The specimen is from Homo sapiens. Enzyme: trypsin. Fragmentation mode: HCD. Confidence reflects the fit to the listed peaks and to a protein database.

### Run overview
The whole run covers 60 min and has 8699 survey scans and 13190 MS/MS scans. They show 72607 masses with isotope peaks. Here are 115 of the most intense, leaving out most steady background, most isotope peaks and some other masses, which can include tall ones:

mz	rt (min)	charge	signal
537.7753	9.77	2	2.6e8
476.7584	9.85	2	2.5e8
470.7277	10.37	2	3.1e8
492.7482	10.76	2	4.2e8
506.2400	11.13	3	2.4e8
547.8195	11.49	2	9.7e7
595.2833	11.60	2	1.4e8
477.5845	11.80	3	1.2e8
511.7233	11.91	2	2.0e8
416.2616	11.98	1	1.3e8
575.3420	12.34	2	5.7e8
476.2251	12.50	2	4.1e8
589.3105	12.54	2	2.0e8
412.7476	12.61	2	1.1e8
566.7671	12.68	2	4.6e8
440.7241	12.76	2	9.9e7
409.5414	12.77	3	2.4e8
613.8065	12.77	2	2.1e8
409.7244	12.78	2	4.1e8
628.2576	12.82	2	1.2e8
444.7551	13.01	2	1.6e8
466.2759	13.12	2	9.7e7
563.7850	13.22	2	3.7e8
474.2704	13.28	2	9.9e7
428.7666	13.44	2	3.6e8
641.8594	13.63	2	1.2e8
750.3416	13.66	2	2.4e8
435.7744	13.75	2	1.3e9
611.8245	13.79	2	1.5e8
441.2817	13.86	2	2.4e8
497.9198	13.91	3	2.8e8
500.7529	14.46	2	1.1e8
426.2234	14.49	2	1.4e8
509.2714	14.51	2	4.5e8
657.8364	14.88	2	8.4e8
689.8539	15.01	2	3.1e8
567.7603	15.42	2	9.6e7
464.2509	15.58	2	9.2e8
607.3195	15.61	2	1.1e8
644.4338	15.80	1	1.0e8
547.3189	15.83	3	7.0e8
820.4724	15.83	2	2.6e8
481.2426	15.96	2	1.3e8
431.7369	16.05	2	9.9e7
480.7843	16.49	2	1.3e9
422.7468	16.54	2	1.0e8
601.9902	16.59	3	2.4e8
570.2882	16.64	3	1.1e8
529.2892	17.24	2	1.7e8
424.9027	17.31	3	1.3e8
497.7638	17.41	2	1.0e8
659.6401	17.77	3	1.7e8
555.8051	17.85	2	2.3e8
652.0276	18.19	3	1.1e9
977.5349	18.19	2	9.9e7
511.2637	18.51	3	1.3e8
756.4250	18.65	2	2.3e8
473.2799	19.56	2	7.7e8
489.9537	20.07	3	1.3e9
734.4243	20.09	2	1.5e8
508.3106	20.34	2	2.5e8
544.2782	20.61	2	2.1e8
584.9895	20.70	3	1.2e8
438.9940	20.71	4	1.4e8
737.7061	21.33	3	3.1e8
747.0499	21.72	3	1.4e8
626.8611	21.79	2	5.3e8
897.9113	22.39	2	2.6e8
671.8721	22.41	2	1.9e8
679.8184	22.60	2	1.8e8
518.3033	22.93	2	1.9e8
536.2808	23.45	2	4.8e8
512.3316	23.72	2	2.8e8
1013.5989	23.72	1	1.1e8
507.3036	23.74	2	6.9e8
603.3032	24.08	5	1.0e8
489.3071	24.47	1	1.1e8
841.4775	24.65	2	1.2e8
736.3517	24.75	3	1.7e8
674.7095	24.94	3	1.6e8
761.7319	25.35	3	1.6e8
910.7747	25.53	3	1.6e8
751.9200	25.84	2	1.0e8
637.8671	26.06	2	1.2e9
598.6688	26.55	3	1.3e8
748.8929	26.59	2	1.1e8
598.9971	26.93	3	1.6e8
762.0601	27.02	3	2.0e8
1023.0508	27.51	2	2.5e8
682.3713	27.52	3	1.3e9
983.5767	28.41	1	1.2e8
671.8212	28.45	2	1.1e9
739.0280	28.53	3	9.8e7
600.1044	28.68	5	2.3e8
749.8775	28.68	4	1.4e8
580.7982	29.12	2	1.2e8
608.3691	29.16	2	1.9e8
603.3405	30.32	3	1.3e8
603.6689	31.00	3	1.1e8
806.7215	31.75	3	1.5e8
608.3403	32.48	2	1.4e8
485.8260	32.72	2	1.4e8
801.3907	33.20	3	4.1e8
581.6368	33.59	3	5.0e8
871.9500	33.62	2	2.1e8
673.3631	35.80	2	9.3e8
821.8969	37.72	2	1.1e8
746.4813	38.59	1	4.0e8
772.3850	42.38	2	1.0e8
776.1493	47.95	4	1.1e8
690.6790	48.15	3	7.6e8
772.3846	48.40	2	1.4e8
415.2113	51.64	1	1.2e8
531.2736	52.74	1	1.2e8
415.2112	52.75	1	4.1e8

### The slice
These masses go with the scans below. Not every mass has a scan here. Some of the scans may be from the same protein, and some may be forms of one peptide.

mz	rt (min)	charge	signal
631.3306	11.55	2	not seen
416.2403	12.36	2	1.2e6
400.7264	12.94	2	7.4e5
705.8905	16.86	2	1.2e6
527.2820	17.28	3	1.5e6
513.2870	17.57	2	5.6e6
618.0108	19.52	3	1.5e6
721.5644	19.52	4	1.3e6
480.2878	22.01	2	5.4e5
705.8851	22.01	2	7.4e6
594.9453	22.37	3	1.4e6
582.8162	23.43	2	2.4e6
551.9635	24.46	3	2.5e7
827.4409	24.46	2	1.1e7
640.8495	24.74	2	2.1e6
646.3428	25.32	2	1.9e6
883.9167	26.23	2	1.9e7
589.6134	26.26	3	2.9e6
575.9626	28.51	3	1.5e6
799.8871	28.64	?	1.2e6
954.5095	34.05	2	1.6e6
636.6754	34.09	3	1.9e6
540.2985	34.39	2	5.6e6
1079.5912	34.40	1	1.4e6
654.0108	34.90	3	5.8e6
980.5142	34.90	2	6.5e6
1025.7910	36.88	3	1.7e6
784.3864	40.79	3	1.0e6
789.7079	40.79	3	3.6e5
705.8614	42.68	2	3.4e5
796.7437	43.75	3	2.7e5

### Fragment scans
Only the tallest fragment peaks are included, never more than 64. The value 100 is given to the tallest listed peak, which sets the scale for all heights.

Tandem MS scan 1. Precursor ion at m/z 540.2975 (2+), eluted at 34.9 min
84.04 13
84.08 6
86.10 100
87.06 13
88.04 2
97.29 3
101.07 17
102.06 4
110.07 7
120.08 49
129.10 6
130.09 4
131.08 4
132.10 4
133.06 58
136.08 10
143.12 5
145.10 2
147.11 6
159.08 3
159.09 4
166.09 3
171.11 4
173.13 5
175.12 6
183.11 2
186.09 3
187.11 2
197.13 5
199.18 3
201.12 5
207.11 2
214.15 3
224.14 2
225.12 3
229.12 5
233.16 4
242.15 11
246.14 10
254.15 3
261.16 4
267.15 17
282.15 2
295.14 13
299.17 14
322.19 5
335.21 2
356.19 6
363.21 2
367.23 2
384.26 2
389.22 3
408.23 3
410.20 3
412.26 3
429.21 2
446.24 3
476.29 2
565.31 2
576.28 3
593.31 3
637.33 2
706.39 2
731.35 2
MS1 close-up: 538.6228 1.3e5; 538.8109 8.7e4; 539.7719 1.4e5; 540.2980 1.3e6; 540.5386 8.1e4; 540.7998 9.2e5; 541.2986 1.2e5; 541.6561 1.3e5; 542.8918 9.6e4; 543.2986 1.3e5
Peak assignments:
| m/z | ion |
|---|---|
| 84.04 | Q-NH3 immonium |
| 86.10 | L/I immonium |
| 87.06 | N immonium |
| 101.07 | Q immonium |
| 120.08 | F immonium |
| 133.06 | y1 |
| 143.12 | internal-GI-CO |
| 171.11 | internal-GI |
| 186.09 | internal-QG |
| 214.15 | internal-LQ-CO |
| 229.12 | y2-NH3 |
| 233.16 | internal-FL-CO |
| 242.15 | internal-LQ |
| 246.14 | y2 |
| 261.16 | internal-FL |
| 267.15 | a2 |
| 295.14 | b2 |
| 299.17 | internal-LQG |
| 356.19 | y3-H2O |
| 389.22 | internal-FLQ |
| 408.23 | b3 |
| 412.26 | internal-LQGI |
| 446.24 | internal-FLQG |
| 565.31 | a5 |
| 576.28 | b5-NH3 |
| 593.31 | b5 |
| 706.39 | b6 |
Top hit: FFLQGIQLN
Posterior probability: 0.99

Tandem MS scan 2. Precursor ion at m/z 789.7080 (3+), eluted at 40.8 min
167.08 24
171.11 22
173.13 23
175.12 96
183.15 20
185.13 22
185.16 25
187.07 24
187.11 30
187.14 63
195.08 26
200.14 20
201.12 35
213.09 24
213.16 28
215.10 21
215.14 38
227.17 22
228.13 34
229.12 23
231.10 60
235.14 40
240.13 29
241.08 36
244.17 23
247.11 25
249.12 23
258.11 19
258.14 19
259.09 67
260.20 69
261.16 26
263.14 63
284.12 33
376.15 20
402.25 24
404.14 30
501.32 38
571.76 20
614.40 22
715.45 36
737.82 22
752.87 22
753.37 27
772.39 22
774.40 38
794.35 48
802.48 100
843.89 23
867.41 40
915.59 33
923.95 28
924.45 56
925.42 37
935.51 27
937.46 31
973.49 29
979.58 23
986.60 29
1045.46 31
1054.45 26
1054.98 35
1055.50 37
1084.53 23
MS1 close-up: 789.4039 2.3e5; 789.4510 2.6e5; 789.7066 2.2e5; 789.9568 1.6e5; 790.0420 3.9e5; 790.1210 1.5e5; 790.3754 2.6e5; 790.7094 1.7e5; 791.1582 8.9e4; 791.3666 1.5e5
Peak assignments:
| m/z | ion |
|---|---|
| 231.10 | a2 |
| 241.08 | b2-H2O |
| 259.09 | b2 |
| 260.20 | y2 |
| 404.14 | b3-H2O |
| 774.40 | y7 |
| 867.41 | y15++ |
| 923.95 | y16++ |
| 924.45 | y16++ M+1 |
| 937.46 | y8 |
| 973.49 | y17++ |
| 1084.53 | y9 |
Top hit: EEYVLNDIGVIFYGEVNDIK, carrying a calcium ion in place of two protons (+37.947 Da) at an undetermined site
Posterior probability: 0.40

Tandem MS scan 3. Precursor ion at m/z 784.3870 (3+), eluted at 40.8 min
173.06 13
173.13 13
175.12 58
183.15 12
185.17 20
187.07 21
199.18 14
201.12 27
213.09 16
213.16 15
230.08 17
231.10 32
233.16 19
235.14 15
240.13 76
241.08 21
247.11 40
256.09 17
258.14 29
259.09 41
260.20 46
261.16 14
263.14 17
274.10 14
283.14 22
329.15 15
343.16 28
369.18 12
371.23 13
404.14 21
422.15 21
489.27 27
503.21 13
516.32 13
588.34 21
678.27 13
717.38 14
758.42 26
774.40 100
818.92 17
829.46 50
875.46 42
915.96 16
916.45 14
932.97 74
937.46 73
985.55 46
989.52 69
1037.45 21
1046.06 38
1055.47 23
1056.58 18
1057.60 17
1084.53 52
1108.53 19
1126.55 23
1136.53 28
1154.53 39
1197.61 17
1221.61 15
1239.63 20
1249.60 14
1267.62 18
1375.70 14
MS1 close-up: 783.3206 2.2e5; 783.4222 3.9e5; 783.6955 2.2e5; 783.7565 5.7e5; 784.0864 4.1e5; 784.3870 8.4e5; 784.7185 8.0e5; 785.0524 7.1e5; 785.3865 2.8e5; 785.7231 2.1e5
Peak assignments:
| m/z | ion |
|---|---|
| 231.10 | a2 |
| 241.08 | b2-H2O |
| 259.09 | b2 |
| 260.20 | y2 |
| 329.15 | internal-VND |
| 343.16 | internal-EVN |
| 404.14 | b3-H2O |
| 422.15 | b3 |
| 489.27 | y4 |
| 503.21 | b4-H2O |
| 588.34 | y5 |
| 717.38 | y6 |
| 774.40 | y7 |
| 915.96 | y16++ |
| 937.46 | y8 |
| 1037.45 | b9-H2O |
| 1055.47 | b9 |
| 1084.53 | y9 |
| 1126.55 | a10 |
| 1136.53 | b10-H2O |
| 1154.53 | b10 |
| 1197.61 | y10 |
| 1239.63 | a11 |
| 1249.60 | b11-H2O |
| 1267.62 | b11 |
Top hit: EEYVLNDIGVIFYGEVNDIK with a sodium ion in place of a proton (+21.982 Da); the site is not settled
Posterior probability: 0.90

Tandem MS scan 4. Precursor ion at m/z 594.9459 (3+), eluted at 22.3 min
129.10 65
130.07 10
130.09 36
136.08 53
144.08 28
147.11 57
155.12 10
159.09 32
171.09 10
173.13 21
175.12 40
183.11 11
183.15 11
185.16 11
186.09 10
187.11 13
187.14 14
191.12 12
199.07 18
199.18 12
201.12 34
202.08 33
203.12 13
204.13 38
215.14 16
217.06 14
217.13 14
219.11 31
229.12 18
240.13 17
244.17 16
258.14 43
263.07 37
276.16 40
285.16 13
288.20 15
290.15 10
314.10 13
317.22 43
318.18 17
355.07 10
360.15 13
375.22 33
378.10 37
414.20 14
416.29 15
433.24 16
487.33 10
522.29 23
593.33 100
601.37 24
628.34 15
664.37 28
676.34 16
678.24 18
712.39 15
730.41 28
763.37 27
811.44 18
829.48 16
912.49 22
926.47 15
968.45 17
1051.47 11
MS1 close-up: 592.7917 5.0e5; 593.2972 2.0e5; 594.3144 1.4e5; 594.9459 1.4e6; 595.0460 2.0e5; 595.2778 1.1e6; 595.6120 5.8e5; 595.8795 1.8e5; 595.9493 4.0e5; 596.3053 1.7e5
Peak assignments:
| m/z | ion |
|---|---|
| 129.10 | y1-H2O |
| 130.09 | y1-NH3 |
| 147.11 | y1 |
| 187.11 | y2-NH3 |
| 202.08 | b2 |
| 204.13 | y2 |
| 244.17 | y5++ |
| 285.16 | internal-NAV |
| 317.22 | y3 |
| 378.10 | internal-DM[+15.9949]D |
| 414.20 | internal-VENA |
| 416.29 | y4 |
| 487.33 | y5 |
| 601.37 | y6 |
| 678.24 | b6 |
| 730.41 | y7 |
| 829.48 | y8 |
Top hit: SNVDM[+15.9949]DFEVENAVLGK
Posterior probability: 0.99

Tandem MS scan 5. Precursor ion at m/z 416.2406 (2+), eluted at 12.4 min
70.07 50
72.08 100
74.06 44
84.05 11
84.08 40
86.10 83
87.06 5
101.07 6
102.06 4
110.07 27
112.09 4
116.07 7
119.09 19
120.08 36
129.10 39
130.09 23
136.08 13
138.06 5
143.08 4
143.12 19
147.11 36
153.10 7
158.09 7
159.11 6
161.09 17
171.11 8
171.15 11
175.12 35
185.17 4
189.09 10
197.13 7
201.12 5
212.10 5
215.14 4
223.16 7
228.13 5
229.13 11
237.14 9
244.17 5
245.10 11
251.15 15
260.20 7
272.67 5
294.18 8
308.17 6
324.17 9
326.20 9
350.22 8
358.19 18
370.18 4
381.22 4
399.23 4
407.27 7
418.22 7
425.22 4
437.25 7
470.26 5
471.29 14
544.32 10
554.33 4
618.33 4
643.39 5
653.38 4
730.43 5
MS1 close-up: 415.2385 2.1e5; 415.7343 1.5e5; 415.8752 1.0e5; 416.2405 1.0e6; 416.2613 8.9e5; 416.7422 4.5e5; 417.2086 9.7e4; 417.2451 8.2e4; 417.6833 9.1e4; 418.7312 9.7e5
Peak assignments:
| m/z | ion |
|---|---|
| 72.08 | V immonium |
| 74.06 | a1 |
| 84.08 | K-NH3 immonium |
| 86.10 | L/I immonium |
| 110.07 | H immonium |
| 120.08 | F immonium |
| 129.10 | y1-H2O |
| 130.09 | y1-NH3 |
| 147.11 | y1 |
| 161.09 | a2 |
| 189.09 | b2 |
| 223.16 | internal-HL-CO |
| 237.14 | internal-VH |
| 251.15 | internal-HL |
| 272.67 | y4++ |
| 294.18 | y2 |
| 324.17 | internal-SVH |
| 350.22 | internal-VHL |
| 407.27 | y3 |
| 425.22 | b4 |
| 437.25 | internal-SVHL |
| 544.32 | y4 |
| 643.39 | y5 |
| 730.43 | y6 |
Top hit: TSVHLFK
Posterior probability: 0.99

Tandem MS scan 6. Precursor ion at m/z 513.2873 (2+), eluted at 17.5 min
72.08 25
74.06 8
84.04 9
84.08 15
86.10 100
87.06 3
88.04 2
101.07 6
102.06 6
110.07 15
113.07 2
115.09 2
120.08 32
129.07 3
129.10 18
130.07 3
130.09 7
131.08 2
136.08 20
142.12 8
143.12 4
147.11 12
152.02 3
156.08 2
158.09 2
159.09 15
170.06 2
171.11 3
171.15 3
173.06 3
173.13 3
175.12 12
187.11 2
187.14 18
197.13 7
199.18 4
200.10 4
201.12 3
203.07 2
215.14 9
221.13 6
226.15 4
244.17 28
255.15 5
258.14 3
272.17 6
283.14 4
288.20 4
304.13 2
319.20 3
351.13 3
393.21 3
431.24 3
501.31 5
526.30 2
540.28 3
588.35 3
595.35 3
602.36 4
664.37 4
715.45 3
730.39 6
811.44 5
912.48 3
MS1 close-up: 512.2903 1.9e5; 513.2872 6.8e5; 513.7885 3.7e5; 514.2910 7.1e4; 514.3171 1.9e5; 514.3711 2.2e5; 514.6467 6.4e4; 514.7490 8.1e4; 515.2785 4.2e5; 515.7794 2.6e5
Peak assignments:
| m/z | ion |
|---|---|
| 72.08 | V immonium |
| 74.06 | T immonium |
| 84.08 | K-NH3 immonium |
| 86.10 | L/I immonium |
| 120.08 | F immonium |
| 129.10 | y1-H2O |
| 130.09 | y1-NH3 |
| 136.08 | Y immonium |
| 147.11 | y1 |
| 187.14 | a2 |
| 197.13 | b2-H2O |
| 215.14 | b2 |
| 226.15 | y2-H2O |
| 244.17 | y2 |
| 258.14 | internal-TGV |
| 501.31 | y5 |
| 664.37 | y6 |
| 811.44 | y7 |
| 912.48 | y8 |
Top hit: ITFYTGVPK
Posterior probability: 0.99

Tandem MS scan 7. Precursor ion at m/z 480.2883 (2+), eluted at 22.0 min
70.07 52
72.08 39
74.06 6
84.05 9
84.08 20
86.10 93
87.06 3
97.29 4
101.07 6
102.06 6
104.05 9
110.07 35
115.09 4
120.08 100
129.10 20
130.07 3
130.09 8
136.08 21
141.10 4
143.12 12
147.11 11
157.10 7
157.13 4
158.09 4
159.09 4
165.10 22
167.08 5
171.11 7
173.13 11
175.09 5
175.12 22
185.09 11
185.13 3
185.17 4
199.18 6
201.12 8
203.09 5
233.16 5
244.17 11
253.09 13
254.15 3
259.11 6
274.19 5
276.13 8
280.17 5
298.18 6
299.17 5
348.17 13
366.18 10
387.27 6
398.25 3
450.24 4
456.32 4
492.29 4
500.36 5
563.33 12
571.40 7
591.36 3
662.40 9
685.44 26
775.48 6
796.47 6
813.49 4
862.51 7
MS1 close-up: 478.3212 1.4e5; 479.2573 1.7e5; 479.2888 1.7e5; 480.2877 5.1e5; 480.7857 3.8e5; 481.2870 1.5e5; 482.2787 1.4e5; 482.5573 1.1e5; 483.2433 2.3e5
Peak assignments:
| m/z | ion |
|---|---|
| 70.07 | P immonium |
| 72.08 | V immonium |
| 86.10 | L/I immonium |
| 120.08 | F immonium |
| 157.10 | a2 |
| 157.13 | internal-IA-CO |
| 158.09 | y1-NH3 |
| 167.08 | b2-H2O |
| 173.13 | internal-SL-CO |
| 175.12 | y1 |
| 185.09 | b2 |
| 185.13 | internal-IA |
| 201.12 | internal-SL |
| 276.13 | internal-AFG |
| 280.17 | b3-H2O |
| 298.18 | b3 |
| 450.24 | y4 |
| 563.33 | y5 |
| 662.40 | y6 |
| 775.48 | y7 |
| 862.51 | y8 |
Top hit: PSLVIAFGR
Posterior probability: 0.90

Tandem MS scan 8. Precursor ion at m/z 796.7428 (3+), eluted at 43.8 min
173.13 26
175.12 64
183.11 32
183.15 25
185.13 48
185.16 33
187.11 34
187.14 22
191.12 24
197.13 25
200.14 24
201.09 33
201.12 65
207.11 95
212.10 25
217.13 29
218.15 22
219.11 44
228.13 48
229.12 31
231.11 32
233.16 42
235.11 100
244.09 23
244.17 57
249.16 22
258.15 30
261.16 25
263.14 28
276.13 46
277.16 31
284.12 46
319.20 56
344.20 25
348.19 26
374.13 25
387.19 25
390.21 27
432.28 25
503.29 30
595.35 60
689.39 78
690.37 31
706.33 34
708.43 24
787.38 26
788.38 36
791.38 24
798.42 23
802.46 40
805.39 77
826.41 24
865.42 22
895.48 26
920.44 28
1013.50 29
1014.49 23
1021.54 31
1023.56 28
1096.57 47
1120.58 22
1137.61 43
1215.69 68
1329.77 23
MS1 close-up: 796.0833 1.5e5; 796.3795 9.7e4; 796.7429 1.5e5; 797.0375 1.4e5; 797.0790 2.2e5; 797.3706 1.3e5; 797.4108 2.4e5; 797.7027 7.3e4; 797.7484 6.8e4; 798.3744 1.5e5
Peak assignments:
| m/z | ion |
|---|---|
| 200.14 | y2-H2O |
| 201.12 | y2-NH3 |
| 218.15 | y2 |
| 276.13 | b2 |
| 284.12 | internal-DAP |
| 319.20 | y3 |
| 344.20 | internal-PFV |
| 374.13 | b3-NH3 |
| 432.28 | y4 |
| 595.35 | y5 |
| 708.43 | y6 |
| 787.38 | b7-H2O |
| 805.39 | b7 |
| 1120.58 | y10-NH3 |
| 1137.61 | y10 |
Top hit: QFDAPFVFAEVNSDLIYITAK
Posterior probability: 0.99

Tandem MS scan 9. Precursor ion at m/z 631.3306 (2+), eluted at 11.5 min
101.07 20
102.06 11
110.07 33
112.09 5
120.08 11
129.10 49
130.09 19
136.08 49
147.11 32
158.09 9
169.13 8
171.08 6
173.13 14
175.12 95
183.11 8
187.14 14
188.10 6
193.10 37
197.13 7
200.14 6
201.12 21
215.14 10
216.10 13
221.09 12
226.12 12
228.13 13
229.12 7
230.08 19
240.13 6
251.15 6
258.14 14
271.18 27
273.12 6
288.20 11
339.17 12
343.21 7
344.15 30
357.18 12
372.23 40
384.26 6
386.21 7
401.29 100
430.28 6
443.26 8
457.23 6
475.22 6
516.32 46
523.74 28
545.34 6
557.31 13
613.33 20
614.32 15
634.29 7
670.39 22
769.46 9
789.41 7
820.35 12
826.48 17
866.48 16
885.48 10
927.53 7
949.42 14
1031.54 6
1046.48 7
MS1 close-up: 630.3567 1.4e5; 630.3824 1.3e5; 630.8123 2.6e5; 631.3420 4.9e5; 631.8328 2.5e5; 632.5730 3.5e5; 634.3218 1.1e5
Peak assignments:
| m/z | ion |
|---|---|
| 101.07 | Q immonium |
| 129.10 | y1-H2O |
| 130.09 | y1-NH3 |
| 136.08 | Y immonium |
| 147.11 | y1 |
| 193.10 | a2 |
| 221.09 | b2 |
| 258.14 | y2-NH3 |
| 273.12 | internal-NTG |
| 372.23 | y3 |
| 443.26 | y4 |
| 557.31 | y5 |
| 670.39 | y6 |
| 769.46 | y7 |
| 826.48 | y8 |
| 927.53 | y9 |
Top hit: GYNTGVINAPQK
Posterior probability: 0.99

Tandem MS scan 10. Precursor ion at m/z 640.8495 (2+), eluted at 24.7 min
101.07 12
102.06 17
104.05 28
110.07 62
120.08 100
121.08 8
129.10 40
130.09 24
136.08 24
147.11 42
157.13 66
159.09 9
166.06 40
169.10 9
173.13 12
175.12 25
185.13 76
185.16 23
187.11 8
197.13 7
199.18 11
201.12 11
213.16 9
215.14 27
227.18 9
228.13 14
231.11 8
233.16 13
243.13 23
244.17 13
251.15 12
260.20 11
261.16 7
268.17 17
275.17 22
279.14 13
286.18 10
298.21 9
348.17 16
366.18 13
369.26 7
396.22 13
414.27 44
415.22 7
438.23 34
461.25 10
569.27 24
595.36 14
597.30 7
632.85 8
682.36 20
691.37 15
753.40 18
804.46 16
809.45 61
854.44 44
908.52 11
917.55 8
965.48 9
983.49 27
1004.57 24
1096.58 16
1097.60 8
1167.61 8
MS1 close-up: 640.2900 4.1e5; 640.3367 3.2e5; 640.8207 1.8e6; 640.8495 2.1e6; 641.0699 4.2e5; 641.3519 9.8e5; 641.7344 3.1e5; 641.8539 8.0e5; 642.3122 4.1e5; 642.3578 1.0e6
Peak assignments:
| m/z | ion |
|---|---|
| 102.06 | E immonium |
| 104.05 | M immonium |
| 129.10 | y1-H2O |
| 130.09 | y1-NH3 |
| 136.08 | Y immonium |
| 147.11 | y1 |
| 157.13 | a2 |
| 185.13 | b2 |
| 201.12 | y2-NH3 |
| 268.17 | internal-TAL-H2O |
| 275.17 | y3 |
| 286.18 | internal-TAL |
| 298.21 | b3 |
| 415.22 | internal-ALET |
| 438.23 | y4 |
| 569.27 | y5 |
| 682.36 | y6 |
| 753.40 | y7 |
| 854.44 | y8 |
| 965.48 | y9-H2O |
| 983.49 | y9 |
| 1167.61 | y11 |
Top hit: LALETALMYGAK
Posterior probability: 0.99

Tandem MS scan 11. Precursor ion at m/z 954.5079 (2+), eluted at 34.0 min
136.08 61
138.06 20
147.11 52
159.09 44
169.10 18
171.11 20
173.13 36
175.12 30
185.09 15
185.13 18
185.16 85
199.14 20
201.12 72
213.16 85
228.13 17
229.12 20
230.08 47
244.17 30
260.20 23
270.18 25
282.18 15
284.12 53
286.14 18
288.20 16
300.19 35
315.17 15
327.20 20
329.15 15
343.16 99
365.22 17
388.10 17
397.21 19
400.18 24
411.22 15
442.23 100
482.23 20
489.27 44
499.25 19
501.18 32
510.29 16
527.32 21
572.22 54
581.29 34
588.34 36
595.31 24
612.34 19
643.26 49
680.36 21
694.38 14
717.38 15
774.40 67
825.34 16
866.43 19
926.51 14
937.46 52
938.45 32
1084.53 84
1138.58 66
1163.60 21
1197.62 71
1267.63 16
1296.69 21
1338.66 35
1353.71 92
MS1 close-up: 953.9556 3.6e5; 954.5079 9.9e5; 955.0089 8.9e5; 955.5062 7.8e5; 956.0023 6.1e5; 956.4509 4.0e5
Relative to scan 3, this peptide measures about 443.14 Da lighter. The peaks in common include that scan's y2, y4, y5, y6, y7, y8, y9 and y10. Moved by the same mass: scan 3's b9 to 612.34 (b6 here).
Peak assignments:
| m/z | ion |
|---|---|
| 136.08 | Y immonium |
| 147.11 | y1 |
| 171.11 | internal-IG |
| 185.16 | a2 |
| 201.12 | internal-DI-CO |
| 213.16 | b2 |
| 228.13 | internal-LN |
| 229.12 | internal-DI |
| 230.08 | internal-ND |
| 260.20 | y2 |
| 270.18 | internal-IGV |
| 286.14 | internal-DIG |
| 327.20 | b3 |
| 329.15 | internal-VND |
| 343.16 | internal-LND |
| 400.18 | internal-NDIG |
| 442.23 | b4 |
| 489.27 | y4 |
| 588.34 | y5 |
| 595.31 | b6-NH3 |
| 612.34 | b6 |
| 694.38 | b7-NH3 |
| 717.38 | y6 |
| 774.40 | y7 |
| 937.46 | y8 |
| 1084.53 | y9 |
| 1197.62 | y10 |
| 1296.69 | y11 |
| 1353.71 | y12 |
Top hit: VLNDIGVIFYGEVNDIK
Posterior probability: 0.99

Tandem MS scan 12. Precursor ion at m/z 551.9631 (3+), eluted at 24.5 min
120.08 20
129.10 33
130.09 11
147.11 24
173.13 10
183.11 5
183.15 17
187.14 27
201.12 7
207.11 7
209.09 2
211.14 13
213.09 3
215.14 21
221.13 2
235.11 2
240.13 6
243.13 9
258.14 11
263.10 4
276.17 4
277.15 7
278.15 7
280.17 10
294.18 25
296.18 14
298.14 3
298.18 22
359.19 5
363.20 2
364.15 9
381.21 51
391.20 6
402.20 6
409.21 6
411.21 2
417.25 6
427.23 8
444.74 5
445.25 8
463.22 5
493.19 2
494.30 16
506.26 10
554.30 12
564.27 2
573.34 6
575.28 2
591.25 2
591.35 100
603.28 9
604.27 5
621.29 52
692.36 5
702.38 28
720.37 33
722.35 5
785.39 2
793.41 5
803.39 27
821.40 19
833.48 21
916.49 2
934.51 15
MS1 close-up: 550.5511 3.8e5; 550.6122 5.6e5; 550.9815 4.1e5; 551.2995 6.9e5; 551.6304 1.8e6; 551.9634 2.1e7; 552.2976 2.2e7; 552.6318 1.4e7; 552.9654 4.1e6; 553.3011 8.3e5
Peak assignments:
| m/z | ion |
|---|---|
| 120.08 | F immonium |
| 129.10 | y1-H2O |
| 130.09 | y1-NH3 |
| 147.11 | y1 |
| 173.13 | internal-VT-CO |
| 183.11 | internal-VT-H2O |
| 183.15 | internal-PL-CO |
| 187.14 | internal-TL-CO |
| 201.12 | internal-VT |
| 207.11 | internal-SF-CO |
| 211.14 | internal-PL |
| 215.14 | internal-TL |
| 235.11 | internal-SF |
| 240.13 | b2-H2O |
| 243.13 | internal-LE |
| 258.14 | b2 |
| 263.10 | internal-FD |
| 276.17 | y2-H2O |
| 277.15 | y2-NH3 |
| 280.17 | internal-PLS-H2O |
| 294.18 | y2 |
| 296.18 | y5++ |
| 298.18 | internal-PLS |
| 359.19 | b3 |
| 363.20 | y3-H2O |
| 364.15 | internal-TFD |
| 381.21 | y3 |
| 402.20 | b7-H2O++ |
| 411.21 | b7++ |
| 445.25 | internal-PLSF |
| 463.22 | internal-TFDV |
| 493.19 | internal-ETFD |
| 494.30 | y4 |
| 506.26 | b4 |
| 573.34 | y5-H2O |
| 591.35 | y5 |
| 603.28 | b5-H2O |
| 621.29 | b5 |
| 702.38 | y6-H2O |
| 793.41 | a7 |
| 803.39 | b7-H2O |
| 821.40 | b7 |
| 833.48 | y7 |
Top hit: KETFDVTLEPLSFK
Posterior probability: 0.99

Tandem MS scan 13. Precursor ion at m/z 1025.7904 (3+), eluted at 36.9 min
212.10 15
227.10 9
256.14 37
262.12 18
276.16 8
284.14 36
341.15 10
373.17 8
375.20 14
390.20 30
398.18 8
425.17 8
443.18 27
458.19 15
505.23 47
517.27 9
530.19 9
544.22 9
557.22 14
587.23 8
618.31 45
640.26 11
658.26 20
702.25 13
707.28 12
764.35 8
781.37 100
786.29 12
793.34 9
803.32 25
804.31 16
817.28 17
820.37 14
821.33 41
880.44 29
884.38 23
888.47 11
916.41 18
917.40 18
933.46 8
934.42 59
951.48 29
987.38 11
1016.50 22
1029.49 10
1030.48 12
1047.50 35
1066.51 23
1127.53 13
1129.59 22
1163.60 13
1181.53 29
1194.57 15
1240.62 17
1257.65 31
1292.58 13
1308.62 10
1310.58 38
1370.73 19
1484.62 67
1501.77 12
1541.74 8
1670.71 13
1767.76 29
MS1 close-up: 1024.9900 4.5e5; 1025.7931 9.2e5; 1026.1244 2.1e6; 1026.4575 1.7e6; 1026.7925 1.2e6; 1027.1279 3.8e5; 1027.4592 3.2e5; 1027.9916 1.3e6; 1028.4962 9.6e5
Peak assignments:
| m/z | ion |
|---|---|
| 212.10 | b2 |
| 227.10 | internal-PE |
| 256.14 | internal-PW-CO |
| 262.12 | internal-FN |
| 276.16 | y2 |
| 284.14 | internal-PW |
| 341.15 | b3 |
| 373.17 | y3-NH3 |
| 375.20 | internal-LFN |
| 390.20 | y3 |
| 398.18 | internal-NPW |
| 425.17 | b4-NH3 |
| 443.18 | internal-PETD |
| 458.19 | internal-PWC[+71.0371] |
| 505.23 | y4 |
| 544.22 | internal-PETDT |
| 557.22 | b5 |
| 618.31 | y5 |
| 640.26 | b6-H2O |
| 658.26 | b6 |
| 764.35 | y6-NH3 |
| 781.37 | y6 |
| 793.34 | a7 |
| 803.32 | b7-H2O |
| 804.31 | b7-NH3 |
| 817.28 | internal-PWC[+71.0371]EDD |
| 821.33 | b7 |
| 880.44 | y7 |
| 884.38 | y14++ |
| 916.41 | b8-H2O |
| 917.40 | b8-NH3 |
| 933.46 | y8-H2O |
| 934.42 | b8 |
| 951.48 | y8 |
| 1029.49 | b9-H2O |
| 1030.48 | b9-NH3 |
| 1047.50 | b9 |
| 1066.51 | y9 |
| 1181.53 | y10 |
| 1194.57 | b10 |
| 1292.58 | y11-H2O |
| 1308.62 | b11 |
| 1310.58 | y11 |
| 1484.62 | y12 |
| 1670.71 | y13 |
| 1767.76 | y14 |
Top hit: NPETDTYILFNPWC[+71.0371]EDDAVYLDNEK
Posterior probability: 0.99

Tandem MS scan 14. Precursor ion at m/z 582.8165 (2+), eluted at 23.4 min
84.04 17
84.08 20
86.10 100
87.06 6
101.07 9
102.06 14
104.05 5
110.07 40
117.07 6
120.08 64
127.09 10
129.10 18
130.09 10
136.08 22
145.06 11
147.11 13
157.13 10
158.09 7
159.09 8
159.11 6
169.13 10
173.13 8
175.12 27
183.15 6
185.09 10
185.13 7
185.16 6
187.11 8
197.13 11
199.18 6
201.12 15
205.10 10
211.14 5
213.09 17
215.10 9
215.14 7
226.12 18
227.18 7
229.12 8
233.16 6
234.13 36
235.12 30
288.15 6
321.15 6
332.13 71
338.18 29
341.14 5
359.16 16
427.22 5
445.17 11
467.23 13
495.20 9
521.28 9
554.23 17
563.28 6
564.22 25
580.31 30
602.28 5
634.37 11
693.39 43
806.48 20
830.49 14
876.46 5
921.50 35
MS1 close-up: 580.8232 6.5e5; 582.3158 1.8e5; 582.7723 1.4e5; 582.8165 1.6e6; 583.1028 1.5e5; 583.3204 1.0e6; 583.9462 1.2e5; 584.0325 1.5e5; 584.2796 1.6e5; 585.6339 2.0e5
Peak assignments:
| m/z | ion |
|---|---|
| 84.04 | E-H2O immonium |
| 86.10 | L/I immonium |
| 102.06 | E immonium |
| 117.07 | a2 |
| 136.08 | Y immonium |
| 145.06 | b2 |
| 158.09 | y1-NH3 |
| 175.12 | y1 |
| 226.12 | b3-H2O |
| 321.15 | y2-NH3 |
| 338.18 | y2 |
| 341.14 | b4-H2O |
| 359.16 | b4 |
| 467.23 | y3 |
| 563.28 | y4-NH3 |
| 580.31 | y4 |
| 693.39 | y5 |
| 806.48 | y6 |
| 921.50 | y7 |
Top hit: GSVDILLEYR
Posterior probability: 0.99

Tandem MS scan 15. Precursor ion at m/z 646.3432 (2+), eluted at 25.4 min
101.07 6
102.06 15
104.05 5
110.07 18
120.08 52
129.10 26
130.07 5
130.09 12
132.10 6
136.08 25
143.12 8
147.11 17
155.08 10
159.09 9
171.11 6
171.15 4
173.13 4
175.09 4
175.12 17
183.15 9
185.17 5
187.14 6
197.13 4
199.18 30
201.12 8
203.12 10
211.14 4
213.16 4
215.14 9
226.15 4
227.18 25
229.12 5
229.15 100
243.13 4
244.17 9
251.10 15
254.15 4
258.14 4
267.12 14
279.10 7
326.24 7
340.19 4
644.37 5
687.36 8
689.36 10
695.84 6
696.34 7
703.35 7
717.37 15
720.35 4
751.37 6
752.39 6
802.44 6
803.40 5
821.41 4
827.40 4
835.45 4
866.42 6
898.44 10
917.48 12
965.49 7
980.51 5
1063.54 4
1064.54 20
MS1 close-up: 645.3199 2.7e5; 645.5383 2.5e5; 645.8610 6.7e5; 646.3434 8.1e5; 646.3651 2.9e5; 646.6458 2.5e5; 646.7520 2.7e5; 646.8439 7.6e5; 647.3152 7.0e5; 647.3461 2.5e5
Against scan 12, this peptide measures about 362.20 Da lighter. Shared peaks include that scan's b2 and b7. Shifted by that mass: that scan's y4 to 132.10 (y1 here), y5 to 229.15 (y2 here).
Peak assignments:
| m/z | ion |
|---|---|
| 102.06 | E immonium |
| 120.08 | F immonium |
| 132.10 | y1 |
| 211.14 | y2-H2O |
| 229.15 | y2 |
| 258.14 | b2 |
| 340.19 | y3-H2O |
| 720.35 | b6 |
| 803.40 | b7-H2O |
| 821.41 | b7 |
| 1063.54 | b9 |
Top hit: KETFDVTLEPL
Posterior probability: 0.99

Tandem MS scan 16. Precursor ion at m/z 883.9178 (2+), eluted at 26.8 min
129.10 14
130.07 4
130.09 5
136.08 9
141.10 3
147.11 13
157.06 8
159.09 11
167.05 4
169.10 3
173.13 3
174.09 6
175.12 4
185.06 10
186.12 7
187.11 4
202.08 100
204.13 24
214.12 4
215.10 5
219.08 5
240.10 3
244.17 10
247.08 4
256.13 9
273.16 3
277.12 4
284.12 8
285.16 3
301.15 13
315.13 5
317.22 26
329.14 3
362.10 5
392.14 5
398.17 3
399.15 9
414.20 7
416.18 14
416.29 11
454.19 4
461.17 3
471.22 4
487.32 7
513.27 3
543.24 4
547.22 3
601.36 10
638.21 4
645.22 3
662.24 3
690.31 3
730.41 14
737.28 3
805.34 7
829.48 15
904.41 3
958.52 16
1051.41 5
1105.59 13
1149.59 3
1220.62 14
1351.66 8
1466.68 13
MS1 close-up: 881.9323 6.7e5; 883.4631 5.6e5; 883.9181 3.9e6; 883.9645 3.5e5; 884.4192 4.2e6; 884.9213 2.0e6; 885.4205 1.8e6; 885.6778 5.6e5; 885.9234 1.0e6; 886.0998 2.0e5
Compared with scan 4, the neutral mass is about 15.99 Da lighter. Shared peaks include scan 4's y1, y2, y3, y4, y5, y6, y7 and y8. Shifted by that mass: that scan's b6 to 662.24.
Peak assignments:
| m/z | ion |
|---|---|
| 129.10 | y1-H2O |
| 130.09 | y1-NH3 |
| 147.11 | y1 |
| 174.09 | a2 |
| 185.06 | b2-NH3 |
| 186.12 | y2-H2O |
| 187.11 | y2-NH3 |
| 202.08 | b2 |
| 204.13 | y2 |
| 214.12 | internal-NV |
| 215.10 | internal-VD |
| 219.08 | internal-DM-CO |
| 247.08 | internal-DM |
| 273.16 | a3 |
| 277.12 | internal-FE |
| 284.12 | b3-NH3 |
| 285.16 | internal-NAV |
| 301.15 | b3 |
| 315.13 | internal-ENA |
| 317.22 | y3 |
| 329.14 | internal-NVD |
| 362.10 | internal-DMD |
| 392.14 | internal-DFE |
| 398.17 | b4-H2O |
| 399.15 | b4-NH3 |
| 414.20 | internal-VENA |
| 416.18 | b4 |
| 416.29 | y4 |
| 461.17 | internal-VDMD |
| 487.32 | y5 |
| 547.22 | b5 |
| 601.36 | y6 |
| 645.22 | b6-NH3 |
| 662.24 | b6 |
| 730.41 | y7 |
| 829.48 | y8 |
| 958.52 | y9 |
| 1105.59 | y10 |
| 1220.62 | y11 |
| 1351.66 | y12 |
| 1466.68 | y13 |
Top hit: SNVDMDFEVENAVLGK
Posterior probability: 0.99

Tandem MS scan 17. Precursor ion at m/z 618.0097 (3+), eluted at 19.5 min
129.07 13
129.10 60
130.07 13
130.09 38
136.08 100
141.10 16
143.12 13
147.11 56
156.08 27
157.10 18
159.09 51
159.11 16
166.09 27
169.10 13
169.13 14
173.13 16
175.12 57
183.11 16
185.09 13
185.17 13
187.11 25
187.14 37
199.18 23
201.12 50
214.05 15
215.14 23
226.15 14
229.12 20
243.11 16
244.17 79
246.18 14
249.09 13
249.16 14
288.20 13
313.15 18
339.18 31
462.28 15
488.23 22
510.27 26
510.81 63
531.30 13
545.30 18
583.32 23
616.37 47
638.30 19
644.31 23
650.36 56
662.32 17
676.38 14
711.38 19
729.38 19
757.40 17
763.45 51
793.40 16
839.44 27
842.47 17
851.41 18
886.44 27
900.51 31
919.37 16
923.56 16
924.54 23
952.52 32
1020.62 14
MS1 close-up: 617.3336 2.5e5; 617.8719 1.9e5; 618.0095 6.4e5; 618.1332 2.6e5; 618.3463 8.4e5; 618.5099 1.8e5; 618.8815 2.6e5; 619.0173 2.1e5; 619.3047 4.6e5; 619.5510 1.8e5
Peak assignments:
| m/z | ion |
|---|---|
| 175.12 | y1 |
| 187.14 | a2 |
| 215.14 | b2 |
| 288.20 | y2 |
| 545.30 | b9++ |
| 583.32 | b5 |
| 650.36 | y5 |
| 711.38 | b6 |
| 763.45 | y6 |
| 839.44 | b7 |
| 900.51 | y7 |
| 952.52 | b8 |
Top hit: TLRPDQQLHIFNTLR
Posterior probability: 0.99

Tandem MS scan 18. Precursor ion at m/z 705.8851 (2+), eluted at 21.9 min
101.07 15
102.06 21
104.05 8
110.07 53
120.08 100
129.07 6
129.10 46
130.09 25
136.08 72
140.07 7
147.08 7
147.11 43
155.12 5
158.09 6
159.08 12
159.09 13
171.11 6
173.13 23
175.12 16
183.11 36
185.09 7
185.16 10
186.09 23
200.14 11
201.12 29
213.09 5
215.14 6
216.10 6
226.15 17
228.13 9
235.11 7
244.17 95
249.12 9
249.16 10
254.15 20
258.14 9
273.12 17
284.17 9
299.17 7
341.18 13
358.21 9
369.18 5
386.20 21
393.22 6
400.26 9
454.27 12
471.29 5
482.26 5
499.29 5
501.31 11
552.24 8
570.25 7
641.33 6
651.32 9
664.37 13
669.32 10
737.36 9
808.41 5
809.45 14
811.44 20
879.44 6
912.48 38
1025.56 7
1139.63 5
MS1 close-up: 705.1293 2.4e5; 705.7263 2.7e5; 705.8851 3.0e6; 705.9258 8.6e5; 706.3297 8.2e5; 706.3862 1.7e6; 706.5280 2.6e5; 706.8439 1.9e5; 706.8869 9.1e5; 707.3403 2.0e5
Relative to scan 6, this peptide measures about 385.20 Da heavier. Shared peaks include scan 6's y1, y2, y5, y6, y7 and y8.
Peak assignments:
| m/z | ion |
|---|---|
| 120.08 | F immonium |
| 129.10 | y1-H2O |
| 130.09 | y1-NH3 |
| 136.08 | Y immonium |
| 147.11 | y1 |
| 158.09 | internal-AN-CO |
| 159.08 | internal-SA |
| 173.13 | a2 |
| 183.11 | b2-H2O |
| 186.09 | internal-AN |
| 200.14 | internal-NI-CO |
| 201.12 | b2 |
| 215.14 | internal-IT |
| 226.15 | y2-H2O |
| 228.13 | internal-NI |
| 244.17 | y2 |
| 249.12 | internal-TF |
| 254.15 | b3-H2O |
| 258.14 | internal-TGV |
| 273.12 | internal-SAN |
| 299.17 | internal-ANI |
| 358.21 | a4 |
| 369.18 | b4-NH3 |
| 386.20 | b4 |
| 400.26 | y4 |
| 471.29 | a5 |
| 482.26 | b5-NH3 |
| 499.29 | b5 |
| 501.31 | y5 |
| 664.37 | y6 |
| 811.44 | y7 |
| 912.48 | y8 |
| 1025.56 | y9 |
| 1139.63 | y10 |
Top hit: LSANITFYTGVPK
Posterior probability: 0.99

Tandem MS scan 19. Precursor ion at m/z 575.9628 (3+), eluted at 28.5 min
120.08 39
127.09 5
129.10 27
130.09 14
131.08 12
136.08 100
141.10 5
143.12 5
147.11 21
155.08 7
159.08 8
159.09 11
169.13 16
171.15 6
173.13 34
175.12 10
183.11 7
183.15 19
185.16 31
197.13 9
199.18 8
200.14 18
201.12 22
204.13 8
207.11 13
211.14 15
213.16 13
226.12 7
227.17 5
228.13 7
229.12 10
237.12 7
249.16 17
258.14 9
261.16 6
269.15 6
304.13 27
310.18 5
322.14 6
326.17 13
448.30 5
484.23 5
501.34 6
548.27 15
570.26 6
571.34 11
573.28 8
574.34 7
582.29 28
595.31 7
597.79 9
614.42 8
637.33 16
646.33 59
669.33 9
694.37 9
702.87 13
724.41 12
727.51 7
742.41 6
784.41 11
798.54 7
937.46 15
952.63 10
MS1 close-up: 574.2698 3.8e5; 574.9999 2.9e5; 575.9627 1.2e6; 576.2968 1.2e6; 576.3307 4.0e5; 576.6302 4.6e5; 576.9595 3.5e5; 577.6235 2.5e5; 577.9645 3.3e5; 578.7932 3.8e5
Peak assignments:
| m/z | ion |
|---|---|
| 129.10 | y1-H2O |
| 130.09 | y1-NH3 |
| 131.08 | a2 |
| 136.08 | Y immonium |
| 147.11 | y1 |
| 159.08 | b2 |
| 204.13 | y2 |
| 258.14 | y5-NH3++ |
| 304.13 | b3-H2O |
| 322.14 | b3 |
| 548.27 | y10++ |
| 637.33 | y12-H2O++ |
| 646.33 | y12++ |
| 702.87 | y13++ |
| 784.41 | y14++ |
Top hit: GTYIPVPIVSELQSGK with a calcium ion in place of two protons (+37.947 Da); the site is not settled
Posterior probability: 0.40

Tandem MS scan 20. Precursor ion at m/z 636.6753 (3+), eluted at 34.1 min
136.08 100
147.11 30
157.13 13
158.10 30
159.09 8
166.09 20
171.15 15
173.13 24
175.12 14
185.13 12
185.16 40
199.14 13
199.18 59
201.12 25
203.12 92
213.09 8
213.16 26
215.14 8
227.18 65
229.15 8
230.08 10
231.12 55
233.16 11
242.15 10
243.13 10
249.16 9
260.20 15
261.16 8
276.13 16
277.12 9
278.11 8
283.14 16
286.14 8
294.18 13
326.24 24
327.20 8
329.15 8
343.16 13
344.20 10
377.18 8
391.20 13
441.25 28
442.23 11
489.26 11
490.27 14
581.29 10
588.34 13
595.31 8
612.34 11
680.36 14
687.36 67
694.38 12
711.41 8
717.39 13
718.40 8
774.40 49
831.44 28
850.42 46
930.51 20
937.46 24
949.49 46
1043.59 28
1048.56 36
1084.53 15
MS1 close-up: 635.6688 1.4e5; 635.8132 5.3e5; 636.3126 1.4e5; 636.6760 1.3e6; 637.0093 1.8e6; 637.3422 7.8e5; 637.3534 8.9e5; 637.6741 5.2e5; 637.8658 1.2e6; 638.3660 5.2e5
The same neutral mass as scan 11, at another charge and at about the same time. The peaks in common include that scan's b4, b6, y1, y2, y5, y7, y8 and y9.
Peak assignments:
| m/z | ion |
|---|---|
| 136.08 | Y immonium |
| 147.11 | y1 |
| 185.16 | a2 |
| 213.16 | b2 |
| 260.20 | y2 |
| 286.14 | internal-DIG |
| 327.20 | b3 |
| 329.15 | internal-VND |
| 343.16 | internal-LND |
| 442.23 | b4 |
| 588.34 | y5 |
| 595.31 | b6-NH3 |
| 612.34 | b6 |
| 694.38 | b7-NH3 |
| 711.41 | b7 |
| 774.40 | y7 |
| 937.46 | y8 |
| 1084.53 | y9 |
Top hit: VLNDIGVIFYGEVNDIK
Posterior probability: 0.99

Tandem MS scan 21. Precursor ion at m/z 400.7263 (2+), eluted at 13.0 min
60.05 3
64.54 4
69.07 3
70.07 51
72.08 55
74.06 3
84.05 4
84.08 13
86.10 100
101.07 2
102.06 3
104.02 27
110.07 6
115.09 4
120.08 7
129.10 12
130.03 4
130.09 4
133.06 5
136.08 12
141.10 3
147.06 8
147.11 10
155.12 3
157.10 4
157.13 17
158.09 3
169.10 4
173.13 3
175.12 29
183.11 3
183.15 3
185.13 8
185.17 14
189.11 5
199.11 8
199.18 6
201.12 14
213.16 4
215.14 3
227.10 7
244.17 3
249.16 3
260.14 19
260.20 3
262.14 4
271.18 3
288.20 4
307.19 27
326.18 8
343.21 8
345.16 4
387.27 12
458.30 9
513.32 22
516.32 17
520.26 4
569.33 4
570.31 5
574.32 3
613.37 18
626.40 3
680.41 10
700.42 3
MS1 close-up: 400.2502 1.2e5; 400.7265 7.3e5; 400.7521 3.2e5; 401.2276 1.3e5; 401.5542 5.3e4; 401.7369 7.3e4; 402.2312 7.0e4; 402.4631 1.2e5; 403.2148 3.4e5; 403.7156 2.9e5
Peak assignments:
| m/z | ion |
|---|---|
| 70.07 | P immonium |
| 86.10 | L/I immonium |
| 147.06 | a1 |
| 158.09 | y1-NH3 |
| 175.12 | y1 |
| 260.14 | a2 |
| 326.18 | y3-NH3 |
| 343.21 | y3 |
| 345.16 | b3 |
| 513.32 | y5 |
| 626.40 | y6 |
Top hit: C[+71.0371]LGIPAR
Posterior probability: 0.95

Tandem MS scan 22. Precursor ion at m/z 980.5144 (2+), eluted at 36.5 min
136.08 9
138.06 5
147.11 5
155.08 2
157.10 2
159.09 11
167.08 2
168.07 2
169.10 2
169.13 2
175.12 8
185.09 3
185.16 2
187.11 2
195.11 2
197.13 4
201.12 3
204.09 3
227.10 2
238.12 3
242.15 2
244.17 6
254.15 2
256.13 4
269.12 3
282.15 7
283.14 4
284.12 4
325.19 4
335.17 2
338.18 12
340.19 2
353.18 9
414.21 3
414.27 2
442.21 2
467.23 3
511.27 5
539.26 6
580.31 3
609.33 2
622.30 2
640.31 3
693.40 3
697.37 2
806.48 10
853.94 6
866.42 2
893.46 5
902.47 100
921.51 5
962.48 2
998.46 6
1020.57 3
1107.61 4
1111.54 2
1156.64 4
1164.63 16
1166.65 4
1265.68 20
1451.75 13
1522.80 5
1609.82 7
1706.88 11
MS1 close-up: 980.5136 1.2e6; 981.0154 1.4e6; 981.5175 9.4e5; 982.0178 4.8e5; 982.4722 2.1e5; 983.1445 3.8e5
Relative to scan 14, the neutral mass is about 795.40 Da heavier. Recurring here: that scan's y1, y2, y3, y4, y5, y6 and y7.
Peak assignments:
| m/z | ion |
|---|---|
| 136.08 | Y immonium |
| 157.10 | b2 |
| 159.09 | W immonium |
| 167.08 | internal-PS-H2O |
| 169.10 | internal-SV-H2O |
| 169.13 | internal-VP-CO |
| 175.12 | y1 |
| 185.09 | internal-PS |
| 187.11 | internal-SV |
| 195.11 | internal-PP |
| 197.13 | internal-VP |
| 238.12 | internal-PSA-H2O |
| 254.15 | b3 |
| 256.13 | internal-PSA |
| 282.15 | internal-PPS |
| 338.18 | y2 |
| 353.18 | internal-PPSA |
| 442.21 | internal-PSAW |
| 467.23 | y3 |
| 539.26 | internal-PPSAW |
| 580.31 | y4 |
| 640.31 | internal-PPSAWT |
| 693.40 | y5 |
| 806.48 | y6 |
| 853.94 | y15++ |
| 893.46 | y16-H2O++ |
| 902.47 | y16++ |
| 921.51 | y7 |
| 1020.57 | y8 |
| 1107.61 | y9 |
| 1164.63 | y10 |
| 1265.68 | y11 |
| 1451.75 | y12 |
| 1522.80 | y13 |
| 1609.82 | y14 |
| 1706.88 | y15 |
Top hit: GVPPSAWTGSVDILLEYR
Posterior probability: 0.99

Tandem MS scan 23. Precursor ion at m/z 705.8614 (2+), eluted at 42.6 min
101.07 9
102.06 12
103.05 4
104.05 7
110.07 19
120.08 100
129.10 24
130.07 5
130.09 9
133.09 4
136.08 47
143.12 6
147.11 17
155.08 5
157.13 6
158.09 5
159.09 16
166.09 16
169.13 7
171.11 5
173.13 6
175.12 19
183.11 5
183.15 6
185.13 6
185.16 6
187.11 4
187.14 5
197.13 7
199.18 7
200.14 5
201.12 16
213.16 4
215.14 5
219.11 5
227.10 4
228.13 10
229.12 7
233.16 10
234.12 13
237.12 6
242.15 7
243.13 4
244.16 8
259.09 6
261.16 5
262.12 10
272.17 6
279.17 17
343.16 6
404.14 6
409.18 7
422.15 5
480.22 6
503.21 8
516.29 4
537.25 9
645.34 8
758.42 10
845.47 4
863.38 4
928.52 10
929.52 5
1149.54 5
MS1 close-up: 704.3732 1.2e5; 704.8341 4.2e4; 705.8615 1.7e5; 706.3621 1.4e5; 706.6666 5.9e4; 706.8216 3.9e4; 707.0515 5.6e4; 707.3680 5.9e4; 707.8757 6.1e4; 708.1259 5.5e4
Peak assignments:
| m/z | ion |
|---|---|
| 102.06 | a1 |
| 120.08 | F immonium |
| 136.08 | Y immonium |
| 166.09 | y1 |
| 259.09 | b2 |
| 261.16 | y2-H2O |
| 279.17 | y2 |
| 343.16 | internal-LND |
| 404.14 | b3-H2O |
| 422.15 | b3 |
| 503.21 | b4-H2O |
| 863.38 | b7 |
Top hit: EEYVLNDIGVIF
Posterior probability: 0.80

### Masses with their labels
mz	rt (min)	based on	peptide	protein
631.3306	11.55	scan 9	GYNTGVINAPQK	SLC2A1
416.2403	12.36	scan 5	TSVHLFK	F13A1
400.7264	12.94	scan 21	C[+71.0371]LGIPAR	F13A1 (or a close relative)
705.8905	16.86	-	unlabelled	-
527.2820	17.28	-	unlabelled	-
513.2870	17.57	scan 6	ITFYTGVPK	F13A1
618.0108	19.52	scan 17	TLRPDQQLHIFNTLR	CDS2
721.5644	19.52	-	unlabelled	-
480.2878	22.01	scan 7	PSLVIAFGR	LAMP1
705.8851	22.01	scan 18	LSANITFYTGVPK	F13A1
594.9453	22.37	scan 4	SNVDM[+15.9949]DFEVENAVLGK	F13A1
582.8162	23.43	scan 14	GSVDILLEYR	F13A1
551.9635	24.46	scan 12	KETFDVTLEPLSFK	F13A1
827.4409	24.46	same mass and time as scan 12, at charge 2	KETFDVTLEPLSFK	F13A1
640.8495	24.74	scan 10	LALETALMYGAK	F13A1
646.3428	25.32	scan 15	KETFDVTLEPL	F13A1
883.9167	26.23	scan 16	SNVDMDFEVENAVLGK	F13A1
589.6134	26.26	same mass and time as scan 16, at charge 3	SNVDMDFEVENAVLGK	F13A1
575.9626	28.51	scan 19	GTYIPVPIVSELQSGK, carrying a calcium ion in place of two protons (+37.947 Da) at an undetermined site (only a guess)	F13A1, if the peptide is right
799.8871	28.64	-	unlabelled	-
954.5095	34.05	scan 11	VLNDIGVIFYGEVNDIK	F13A1
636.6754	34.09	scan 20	VLNDIGVIFYGEVNDIK	F13A1
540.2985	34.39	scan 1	FFLQGIQLN	LAMP1
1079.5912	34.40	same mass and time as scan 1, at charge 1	FFLQGIQLN	LAMP1
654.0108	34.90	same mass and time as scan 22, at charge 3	GVPPSAWTGSVDILLEYR	F13A1
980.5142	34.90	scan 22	GVPPSAWTGSVDILLEYR	F13A1
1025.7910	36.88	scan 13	NPETDTYILFNPWC[+71.0371]EDDAVYLDNEK	F13A1
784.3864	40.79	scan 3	EEYVLNDIGVIFYGEVNDIK + a sodium ion in place of a proton (+21.982 Da) (site open)	F13A1
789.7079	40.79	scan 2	EEYVLNDIGVIFYGEVNDIK + a calcium ion in place of two protons (+37.947 Da) (site open) (only a guess)	F13A1, if the peptide is right
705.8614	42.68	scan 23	EEYVLNDIGVIF (uncertain)	F13A1, if the peptide is right
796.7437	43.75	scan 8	QFDAPFVFAEVNSDLIYITAK	F13A1

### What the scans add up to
- Scans 1 and 7: 2 peptides of Lysosome-associated membrane glycoprotein 1 (LAMP1, P11279). These scans cover residues 88-96 and 299-307 of its 417 residues.
- Scans 3, 4, 5, 6, 8, 10, 11, 12, 13, 14, 15, 16, 18, 20, 21 and 22: 14 peptides of Coagulation factor XIII A chain (F13A1, P00488). These scans cover residues 49-55, 176-200, 203-222, 287-304, 328-334, 426-446, 493-504, 517-532, 554-566 and 571-584 of its 732 residues. 1 of the peptides could also come from a close relative. Scans 2, 19 and 23 may belong here too.